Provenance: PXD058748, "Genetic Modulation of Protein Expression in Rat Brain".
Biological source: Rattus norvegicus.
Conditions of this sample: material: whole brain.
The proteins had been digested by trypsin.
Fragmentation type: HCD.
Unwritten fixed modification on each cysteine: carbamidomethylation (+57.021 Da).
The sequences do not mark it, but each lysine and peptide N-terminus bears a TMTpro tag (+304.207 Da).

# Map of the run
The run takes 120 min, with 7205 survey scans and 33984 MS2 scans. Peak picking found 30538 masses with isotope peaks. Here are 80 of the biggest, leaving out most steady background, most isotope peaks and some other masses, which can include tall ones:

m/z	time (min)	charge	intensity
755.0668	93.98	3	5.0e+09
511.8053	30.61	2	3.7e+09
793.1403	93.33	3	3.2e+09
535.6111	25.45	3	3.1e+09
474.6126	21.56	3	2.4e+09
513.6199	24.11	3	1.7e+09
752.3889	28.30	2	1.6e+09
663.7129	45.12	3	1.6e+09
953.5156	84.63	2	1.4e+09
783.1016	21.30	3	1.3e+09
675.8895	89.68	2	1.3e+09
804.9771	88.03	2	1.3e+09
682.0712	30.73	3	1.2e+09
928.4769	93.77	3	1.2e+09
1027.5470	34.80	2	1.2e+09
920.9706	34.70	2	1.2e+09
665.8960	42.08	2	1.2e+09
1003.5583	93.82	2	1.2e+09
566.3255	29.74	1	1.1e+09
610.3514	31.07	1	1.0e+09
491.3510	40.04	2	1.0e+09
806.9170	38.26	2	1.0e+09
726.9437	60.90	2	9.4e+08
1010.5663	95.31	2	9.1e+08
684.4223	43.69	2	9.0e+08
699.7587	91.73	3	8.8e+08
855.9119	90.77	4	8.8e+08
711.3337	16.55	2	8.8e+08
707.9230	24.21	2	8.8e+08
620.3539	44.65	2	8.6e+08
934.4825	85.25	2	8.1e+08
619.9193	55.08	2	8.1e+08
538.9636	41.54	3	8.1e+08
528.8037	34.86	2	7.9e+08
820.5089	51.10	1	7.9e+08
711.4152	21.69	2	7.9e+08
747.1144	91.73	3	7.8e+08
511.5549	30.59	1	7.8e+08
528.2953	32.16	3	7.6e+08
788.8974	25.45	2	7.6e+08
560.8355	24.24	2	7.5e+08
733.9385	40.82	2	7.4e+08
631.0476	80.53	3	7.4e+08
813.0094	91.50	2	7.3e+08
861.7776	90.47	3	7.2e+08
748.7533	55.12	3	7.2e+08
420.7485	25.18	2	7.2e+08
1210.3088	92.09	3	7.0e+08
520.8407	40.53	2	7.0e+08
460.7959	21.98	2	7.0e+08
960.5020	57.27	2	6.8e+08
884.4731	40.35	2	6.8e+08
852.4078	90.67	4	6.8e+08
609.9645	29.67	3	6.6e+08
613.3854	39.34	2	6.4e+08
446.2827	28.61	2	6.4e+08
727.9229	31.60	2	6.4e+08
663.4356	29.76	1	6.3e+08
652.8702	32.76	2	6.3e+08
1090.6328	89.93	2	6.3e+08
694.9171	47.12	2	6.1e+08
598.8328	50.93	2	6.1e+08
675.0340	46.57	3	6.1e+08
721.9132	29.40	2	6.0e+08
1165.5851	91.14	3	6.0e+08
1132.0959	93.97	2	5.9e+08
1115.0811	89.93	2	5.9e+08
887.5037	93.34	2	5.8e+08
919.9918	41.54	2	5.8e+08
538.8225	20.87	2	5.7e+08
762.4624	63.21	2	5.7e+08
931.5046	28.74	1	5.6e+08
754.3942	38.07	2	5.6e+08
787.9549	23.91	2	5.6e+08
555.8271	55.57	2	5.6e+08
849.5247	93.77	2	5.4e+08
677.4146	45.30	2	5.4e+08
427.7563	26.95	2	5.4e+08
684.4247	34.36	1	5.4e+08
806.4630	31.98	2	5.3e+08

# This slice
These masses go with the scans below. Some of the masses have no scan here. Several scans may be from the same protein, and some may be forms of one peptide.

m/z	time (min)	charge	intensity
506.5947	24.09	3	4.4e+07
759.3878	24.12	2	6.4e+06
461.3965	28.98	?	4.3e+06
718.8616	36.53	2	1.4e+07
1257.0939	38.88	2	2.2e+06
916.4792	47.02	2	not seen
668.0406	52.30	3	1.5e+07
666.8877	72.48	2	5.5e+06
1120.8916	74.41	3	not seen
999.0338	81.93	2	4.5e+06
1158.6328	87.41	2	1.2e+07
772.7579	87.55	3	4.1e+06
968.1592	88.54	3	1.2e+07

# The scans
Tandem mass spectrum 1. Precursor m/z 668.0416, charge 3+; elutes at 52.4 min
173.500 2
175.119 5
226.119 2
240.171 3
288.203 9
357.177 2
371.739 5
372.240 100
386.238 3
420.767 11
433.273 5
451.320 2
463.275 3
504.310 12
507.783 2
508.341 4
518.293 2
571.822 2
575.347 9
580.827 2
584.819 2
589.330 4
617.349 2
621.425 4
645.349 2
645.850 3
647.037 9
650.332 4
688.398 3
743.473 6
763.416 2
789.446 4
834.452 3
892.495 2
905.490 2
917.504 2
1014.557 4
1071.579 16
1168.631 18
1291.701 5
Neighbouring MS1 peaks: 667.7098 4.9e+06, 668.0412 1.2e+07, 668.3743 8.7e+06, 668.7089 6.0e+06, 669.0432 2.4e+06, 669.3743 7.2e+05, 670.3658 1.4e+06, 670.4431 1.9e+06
Sequences that fit:
* DTELAATM[Oxidation]VELGK [high]
Protein: PDZ domain-containing protein GIPC1 (Gipc1, Q9Z254)
Explained peaks: 451.320: y1, 508.341: y2, 621.425: y3, 650.332: b3, 763.416: b4, 834.452: b5, 905.490: b6

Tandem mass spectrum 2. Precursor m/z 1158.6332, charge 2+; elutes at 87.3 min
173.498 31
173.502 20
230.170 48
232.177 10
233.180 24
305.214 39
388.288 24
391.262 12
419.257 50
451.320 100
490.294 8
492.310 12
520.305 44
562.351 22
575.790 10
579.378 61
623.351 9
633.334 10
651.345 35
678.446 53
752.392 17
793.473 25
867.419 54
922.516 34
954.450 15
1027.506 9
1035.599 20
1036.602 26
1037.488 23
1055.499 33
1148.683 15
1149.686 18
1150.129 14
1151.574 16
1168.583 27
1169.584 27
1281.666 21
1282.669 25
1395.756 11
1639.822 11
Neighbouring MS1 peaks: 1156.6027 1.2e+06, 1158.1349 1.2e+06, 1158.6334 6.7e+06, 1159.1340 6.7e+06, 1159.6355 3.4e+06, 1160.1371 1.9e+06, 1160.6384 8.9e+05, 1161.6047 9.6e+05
Sequences that fit:
* NTMTDSTILLEDVQK [very high]
Protein: Unconventional myosin-Va (Myo5a, Q9QYF3)
Explained peaks: 451.320: y1, 579.378: y2, 678.446: y3, 793.473: y4, 922.516: y5, 1035.599: y6, 1148.683: y7, 419.257: b1, 520.305: b2, 651.345: b3, 752.392: b4, 867.419: b5, 954.450: b6, 1055.499: b7, 1168.583: b8, 1281.666: b9, 562.351: y2-NH3, 633.334: b3-H2O, 1037.488: b7-H2O, 391.262: a1, 492.310: a2, 623.351: a3, 1027.506: a7, 1150.129: precursor-NH3^2, 305.214: whole tag, 1036.602: y6+i, 1149.686: y7+i, 1169.584: b8+i, 1282.669: b9+i

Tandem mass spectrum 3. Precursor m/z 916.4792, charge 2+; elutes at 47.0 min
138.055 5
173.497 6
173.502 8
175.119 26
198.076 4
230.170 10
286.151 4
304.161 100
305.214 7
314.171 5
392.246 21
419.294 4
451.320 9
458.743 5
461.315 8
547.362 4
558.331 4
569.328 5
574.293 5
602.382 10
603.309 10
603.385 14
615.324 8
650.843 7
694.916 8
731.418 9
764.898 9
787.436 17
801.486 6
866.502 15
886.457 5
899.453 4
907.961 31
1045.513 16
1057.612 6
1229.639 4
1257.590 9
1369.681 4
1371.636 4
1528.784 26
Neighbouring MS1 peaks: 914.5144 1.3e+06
Sequences that fit:
* RNPDELAEALDER [very high]
Protein: PDZ domain-containing protein GIPC1 (Gipc1, Q9Z254)
Explained peaks: 175.119: y1, 304.161: y2, 603.309: y5, 458.743: y8^2, 1045.513: y9, 1257.590: y11, 1371.636: y12, 461.315: b1, 787.436: b4, 1229.639: b8, 615.324: b8^2, 650.843: b9^2, 1528.784: b11, 764.898: b11^2, 286.151: y2-H2O, 558.331: b2-NH3, 899.453: b5-NH3, 547.362: a2, 907.961: precursor-NH3^2, 314.171: int(ELA), 305.214: whole tag

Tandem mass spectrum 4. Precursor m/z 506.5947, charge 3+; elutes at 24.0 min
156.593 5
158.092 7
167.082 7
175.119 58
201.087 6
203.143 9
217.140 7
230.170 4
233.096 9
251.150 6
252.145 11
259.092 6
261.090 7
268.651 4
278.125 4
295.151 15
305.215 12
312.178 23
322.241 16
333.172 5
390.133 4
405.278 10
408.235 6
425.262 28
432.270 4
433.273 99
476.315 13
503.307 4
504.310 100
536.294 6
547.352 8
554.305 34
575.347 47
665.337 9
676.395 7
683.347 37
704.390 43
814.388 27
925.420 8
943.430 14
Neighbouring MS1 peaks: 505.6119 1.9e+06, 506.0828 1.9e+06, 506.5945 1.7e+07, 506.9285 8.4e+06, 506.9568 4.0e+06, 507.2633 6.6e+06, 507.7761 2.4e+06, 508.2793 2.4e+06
Sequences that fit:
* QAAEMEELHR [very high]
Protein: Protein piccolo (Pclo, Q9JKS6) (or a close relative)
Explained peaks: 175.119: y1, 312.178: y2, 156.593: y2^2, 425.262: y3, 554.305: y4, 683.347: y5, 814.388: y6, 943.430: y7, 433.273: b1, 504.310: b2, 575.347: b3, 704.390: b4, 158.092: y1-NH3, 295.151: y2-NH3, 408.235: y3-NH3, 536.294: y4-H2O, 268.651: y4-H2O^2, 665.337: y5-H2O, 333.172: y5-H2O^2, 925.420: y7-H2O, 405.278: a1, 476.315: a2, 547.352: a3, 676.395: a4, 201.087: int(AE), 233.096: int(EM-CO), 251.150: int(LH), 259.092: int(EE), 261.090: int(EM), 390.133: int(EME), 305.215: whole tag

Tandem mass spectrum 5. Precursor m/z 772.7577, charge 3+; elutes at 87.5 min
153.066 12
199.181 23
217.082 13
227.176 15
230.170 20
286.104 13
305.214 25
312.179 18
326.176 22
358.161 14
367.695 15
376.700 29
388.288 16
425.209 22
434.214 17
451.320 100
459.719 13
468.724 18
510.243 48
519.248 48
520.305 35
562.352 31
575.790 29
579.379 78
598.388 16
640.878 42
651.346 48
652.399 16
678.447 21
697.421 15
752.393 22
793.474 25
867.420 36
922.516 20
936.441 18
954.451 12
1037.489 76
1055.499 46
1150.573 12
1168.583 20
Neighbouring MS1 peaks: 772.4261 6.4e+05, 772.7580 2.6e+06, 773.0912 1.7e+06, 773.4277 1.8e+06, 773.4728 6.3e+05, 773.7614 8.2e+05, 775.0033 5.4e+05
Same neutral mass as scan 2, at another charge and at about the same time. Recurring here: scan 2's b6, b7, b8, y1, y2, y3, y4 and y5.
Sequences that fit:
* NTMTDSTILLEDVQK [very high]
Protein: Unconventional myosin-Va (Myo5a, Q9QYF3)
Explained peaks: 451.320: y1, 579.379: y2, 678.447: y3, 793.474: y4, 922.516: y5, 520.305: b2, 651.346: b3, 752.393: b4, 867.420: b5, 954.451: b6, 1055.499: b7, 1168.583: b8, 562.352: y2-NH3, 936.441: b6-H2O, 1037.489: b7-H2O, 1150.573: b8-H2O, 199.181: int(IL-CO), 217.082: int(TD), 227.176: int(IL), 358.161: int(LED), 305.214: whole tag

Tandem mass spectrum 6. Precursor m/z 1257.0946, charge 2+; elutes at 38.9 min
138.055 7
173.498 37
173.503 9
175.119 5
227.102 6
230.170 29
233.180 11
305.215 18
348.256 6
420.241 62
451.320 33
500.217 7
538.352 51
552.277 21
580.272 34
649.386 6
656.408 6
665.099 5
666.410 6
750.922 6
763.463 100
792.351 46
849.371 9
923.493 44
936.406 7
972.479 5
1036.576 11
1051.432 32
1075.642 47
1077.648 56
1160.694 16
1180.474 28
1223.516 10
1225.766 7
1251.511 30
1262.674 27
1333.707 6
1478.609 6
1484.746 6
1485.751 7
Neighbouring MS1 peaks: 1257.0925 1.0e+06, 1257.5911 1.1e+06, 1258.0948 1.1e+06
Sequences that fit:
* DCPDGSDEAPEICPQSK [very high]
Protein: Prolow-density lipoprotein receptor-related protein 1 (Lrp1, G3V928)
Explained peaks: 451.320: y1, 538.352: y2, 666.410: y3, 763.463: y4, 923.493: y5, 1036.576: y6, 1262.674: y8, 1333.707: y9, 420.241: b1, 580.272: b2, 792.351: b4, 849.371: b5, 936.406: b6, 1051.432: b7, 1180.474: b8, 1251.511: b9, 649.386: y3-NH3, 552.277: a2, 1223.516: a9, 227.102: int(PE), 500.217: int(PEIC), 305.215: whole tag

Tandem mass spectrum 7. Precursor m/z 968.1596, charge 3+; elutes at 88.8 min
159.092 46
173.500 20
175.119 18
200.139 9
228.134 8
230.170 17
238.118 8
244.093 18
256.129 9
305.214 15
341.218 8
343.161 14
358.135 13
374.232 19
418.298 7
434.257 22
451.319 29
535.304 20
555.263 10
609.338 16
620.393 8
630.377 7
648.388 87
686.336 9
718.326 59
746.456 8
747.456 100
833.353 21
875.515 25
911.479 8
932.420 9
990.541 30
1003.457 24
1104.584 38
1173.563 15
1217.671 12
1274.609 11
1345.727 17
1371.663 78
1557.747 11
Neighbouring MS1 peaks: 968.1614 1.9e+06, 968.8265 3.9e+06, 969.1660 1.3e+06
Sequences that fit:
* ETLVQDNIQWPTGLAVDYHNER [very high]
Protein: Prolow-density lipoprotein receptor-related protein 1 (Lrp1, G3V928)
Explained peaks: 175.119: y1, 555.263: y4, 718.326: y5, 833.353: y6, 932.420: y7, 1003.457: y8, 1173.563: y10, 1274.609: y11, 1371.663: y12, 686.336: y12^2, 1557.747: y13, 434.257: b1, 535.304: b2, 648.388: b3, 747.456: b4, 875.515: b5, 990.541: b6, 1104.584: b7, 1217.671: b8, 1345.727: b9, 630.377: b3-H2O, 620.393: a3, 200.139: int(VQ-CO), 228.134: int(VQ), 238.118: int(PTG-H2O), 244.093: int(QD), 256.129: int(PTG), 341.218: int(LVQ), 343.161: int(VQD), 358.135: int(QDN), 159.092: imm. W, 305.214: whole tag

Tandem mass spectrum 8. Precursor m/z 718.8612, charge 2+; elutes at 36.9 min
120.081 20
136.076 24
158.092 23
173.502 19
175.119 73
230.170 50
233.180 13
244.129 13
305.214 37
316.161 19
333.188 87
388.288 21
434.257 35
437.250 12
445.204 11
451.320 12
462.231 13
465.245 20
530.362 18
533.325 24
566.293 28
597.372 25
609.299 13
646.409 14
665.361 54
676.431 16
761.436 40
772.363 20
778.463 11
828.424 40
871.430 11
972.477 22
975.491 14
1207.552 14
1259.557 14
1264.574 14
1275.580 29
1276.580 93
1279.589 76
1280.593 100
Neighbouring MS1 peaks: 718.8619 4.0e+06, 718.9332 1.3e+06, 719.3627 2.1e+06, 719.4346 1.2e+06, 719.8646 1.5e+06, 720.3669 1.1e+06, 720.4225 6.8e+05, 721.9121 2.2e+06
Sequences that fit:
* CTVYFEGTR [very high]
Protein: Prolow-density lipoprotein receptor-related protein 1 (Lrp1, G3V928)
Explained peaks: 175.119: y1, 333.188: y3, 462.231: y4, 609.299: y5, 772.363: y6, 871.430: y7, 972.477: y8, 465.245: b1, 566.293: b2, 665.361: b3, 828.424: b4, 975.491: b5, 158.092: y1-NH3, 316.161: y3-NH3, 445.204: y4-NH3, 437.250: a1, 120.081: imm. F, 136.076: imm. Y, 305.214: whole tag

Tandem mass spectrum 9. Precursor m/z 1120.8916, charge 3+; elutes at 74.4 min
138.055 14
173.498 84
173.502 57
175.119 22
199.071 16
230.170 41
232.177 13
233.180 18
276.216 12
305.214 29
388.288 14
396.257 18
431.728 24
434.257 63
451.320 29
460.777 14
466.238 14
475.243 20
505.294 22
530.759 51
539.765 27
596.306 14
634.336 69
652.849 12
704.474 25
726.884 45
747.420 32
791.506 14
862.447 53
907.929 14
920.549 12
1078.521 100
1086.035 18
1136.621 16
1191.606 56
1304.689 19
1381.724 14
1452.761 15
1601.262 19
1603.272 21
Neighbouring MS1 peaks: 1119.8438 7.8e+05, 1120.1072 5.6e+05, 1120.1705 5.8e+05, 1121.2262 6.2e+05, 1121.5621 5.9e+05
Sequences that fit:
* EAELDSELIIESCDASSASEESPKR [very high]
Protein: Reticulon-1 (Rtn1, Q64548)
Explained peaks: 175.119: y1, 704.474: y3, 791.506: y4, 396.257: y4^2, 920.549: y5, 460.777: y5^2, 1136.621: y7, 1381.724: y10, 1452.761: y11, 726.884: y11^2, 907.929: y14^2, 434.257: b1, 505.294: b2, 634.336: b3, 747.420: b4, 862.447: b5, 1078.521: b7, 1191.606: b8, 1304.689: b9, 305.214: whole tag

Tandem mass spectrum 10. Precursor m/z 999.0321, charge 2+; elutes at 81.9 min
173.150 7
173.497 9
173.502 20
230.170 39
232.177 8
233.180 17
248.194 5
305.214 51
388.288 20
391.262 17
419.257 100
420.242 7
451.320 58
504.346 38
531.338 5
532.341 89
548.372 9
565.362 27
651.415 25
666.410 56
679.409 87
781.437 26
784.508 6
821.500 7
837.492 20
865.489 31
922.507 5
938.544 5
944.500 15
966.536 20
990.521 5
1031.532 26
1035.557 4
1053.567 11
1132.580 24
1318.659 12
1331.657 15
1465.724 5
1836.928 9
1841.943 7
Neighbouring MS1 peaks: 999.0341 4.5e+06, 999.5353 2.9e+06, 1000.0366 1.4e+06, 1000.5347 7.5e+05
Sequences that fit:
* NLFWTSYDTNK [very high]
Protein: Prolow-density lipoprotein receptor-related protein 1 (Lrp1, G3V928)
Explained peaks: 451.320: y1, 565.362: y2, 666.410: y3, 781.437: y4, 944.500: y5, 1031.532: y6, 1132.580: y7, 1318.659: y8, 1465.724: y9, 419.257: b1, 532.341: b2, 679.409: b3, 865.489: b4, 966.536: b5, 1053.567: b6, 1331.657: b8, 1035.557: b6-H2O, 391.262: a1, 504.346: a2, 651.415: a3, 837.492: a4, 938.544: a5, 990.521: precursor-NH3^2, 305.214: whole tag

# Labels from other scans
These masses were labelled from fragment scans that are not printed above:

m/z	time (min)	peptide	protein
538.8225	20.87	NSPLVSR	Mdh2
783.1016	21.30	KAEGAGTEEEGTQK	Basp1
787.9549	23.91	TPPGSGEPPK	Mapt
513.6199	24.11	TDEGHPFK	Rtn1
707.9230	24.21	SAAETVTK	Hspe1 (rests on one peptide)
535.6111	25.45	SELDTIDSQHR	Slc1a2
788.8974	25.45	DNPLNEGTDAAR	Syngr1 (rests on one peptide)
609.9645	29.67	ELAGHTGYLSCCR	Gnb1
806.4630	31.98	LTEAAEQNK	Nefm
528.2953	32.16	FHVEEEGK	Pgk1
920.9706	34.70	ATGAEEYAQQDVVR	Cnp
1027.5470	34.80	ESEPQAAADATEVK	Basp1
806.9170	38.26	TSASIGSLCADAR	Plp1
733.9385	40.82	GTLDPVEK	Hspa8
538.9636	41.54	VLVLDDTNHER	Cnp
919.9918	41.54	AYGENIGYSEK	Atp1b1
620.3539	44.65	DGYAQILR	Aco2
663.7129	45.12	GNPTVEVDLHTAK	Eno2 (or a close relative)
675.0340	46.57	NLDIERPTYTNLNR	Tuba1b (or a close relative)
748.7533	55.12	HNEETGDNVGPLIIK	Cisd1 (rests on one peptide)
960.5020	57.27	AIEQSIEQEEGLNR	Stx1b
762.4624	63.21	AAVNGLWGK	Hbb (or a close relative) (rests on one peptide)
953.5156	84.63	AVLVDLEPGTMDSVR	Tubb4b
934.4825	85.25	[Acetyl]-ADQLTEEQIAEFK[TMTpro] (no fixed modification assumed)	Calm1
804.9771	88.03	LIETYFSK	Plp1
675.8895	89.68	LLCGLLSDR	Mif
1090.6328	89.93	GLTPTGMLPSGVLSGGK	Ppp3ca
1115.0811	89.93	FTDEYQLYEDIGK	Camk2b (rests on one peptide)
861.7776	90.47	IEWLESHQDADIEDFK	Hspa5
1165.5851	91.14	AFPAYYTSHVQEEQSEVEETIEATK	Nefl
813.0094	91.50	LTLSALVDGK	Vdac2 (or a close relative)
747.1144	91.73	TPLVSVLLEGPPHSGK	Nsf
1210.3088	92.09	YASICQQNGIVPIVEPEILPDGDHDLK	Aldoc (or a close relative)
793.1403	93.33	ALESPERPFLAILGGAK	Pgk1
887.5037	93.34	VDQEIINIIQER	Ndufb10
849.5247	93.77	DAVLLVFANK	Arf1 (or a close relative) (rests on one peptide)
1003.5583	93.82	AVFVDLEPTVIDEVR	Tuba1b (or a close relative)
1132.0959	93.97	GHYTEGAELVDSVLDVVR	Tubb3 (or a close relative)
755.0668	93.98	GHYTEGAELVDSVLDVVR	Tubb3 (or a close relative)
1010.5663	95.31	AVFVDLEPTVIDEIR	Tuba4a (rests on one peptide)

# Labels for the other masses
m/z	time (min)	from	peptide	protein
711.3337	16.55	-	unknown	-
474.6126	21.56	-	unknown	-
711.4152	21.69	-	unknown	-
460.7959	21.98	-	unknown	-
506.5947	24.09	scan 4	QAAEMEELHR	Pclo (or a close relative)
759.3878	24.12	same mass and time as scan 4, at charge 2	QAAEMEELHR	Pclo (or a close relative)
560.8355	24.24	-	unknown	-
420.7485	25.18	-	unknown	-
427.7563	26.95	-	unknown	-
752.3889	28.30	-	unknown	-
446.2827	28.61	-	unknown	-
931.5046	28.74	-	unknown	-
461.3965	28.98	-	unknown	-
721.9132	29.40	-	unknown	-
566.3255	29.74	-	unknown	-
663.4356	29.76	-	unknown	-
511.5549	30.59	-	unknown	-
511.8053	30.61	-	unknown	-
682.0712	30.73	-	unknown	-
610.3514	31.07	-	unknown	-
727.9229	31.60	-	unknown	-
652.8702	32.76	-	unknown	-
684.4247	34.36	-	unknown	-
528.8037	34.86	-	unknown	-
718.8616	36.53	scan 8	CTVYFEGTR	Lrp1
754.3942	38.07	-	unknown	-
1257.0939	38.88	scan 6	DCPDGSDEAPEICPQSK	Lrp1
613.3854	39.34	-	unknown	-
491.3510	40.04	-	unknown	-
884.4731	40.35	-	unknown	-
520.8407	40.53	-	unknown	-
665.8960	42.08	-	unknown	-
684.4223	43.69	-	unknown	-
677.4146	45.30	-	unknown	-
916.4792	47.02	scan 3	RNPDELAEALDER	Gipc1
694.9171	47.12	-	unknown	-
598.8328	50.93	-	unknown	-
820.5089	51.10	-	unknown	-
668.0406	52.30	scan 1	DTELAATM[Oxidation]VELGK	Gipc1
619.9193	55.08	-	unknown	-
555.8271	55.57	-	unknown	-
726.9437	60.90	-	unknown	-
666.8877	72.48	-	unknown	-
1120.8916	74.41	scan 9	EAELDSELIIESCDASSASEESPKR	Rtn1
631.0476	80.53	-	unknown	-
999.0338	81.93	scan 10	NLFWTSYDTNK	Lrp1
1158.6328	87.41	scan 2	NTMTDSTILLEDVQK	Myo5a
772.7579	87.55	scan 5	NTMTDSTILLEDVQK	Myo5a
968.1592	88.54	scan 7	ETLVQDNIQWPTGLAVDYHNER	Lrp1
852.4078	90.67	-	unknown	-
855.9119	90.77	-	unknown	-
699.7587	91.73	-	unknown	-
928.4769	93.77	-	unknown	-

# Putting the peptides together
- Scans 1 and 3: 2 peptides of PDZ domain-containing protein GIPC1 (Gipc1, Q9Z254). These scans cover residues 280-292 and 295-307 of its 333 residues.
- Scans 6, 7, 8 and 10: 4 peptides of Prolow-density lipoprotein receptor-related protein 1 (Lrp1, G3V928). These scans cover residues 53-69, 1672-1682, 4038-4059 and 4331-4339 of its 4545 residues.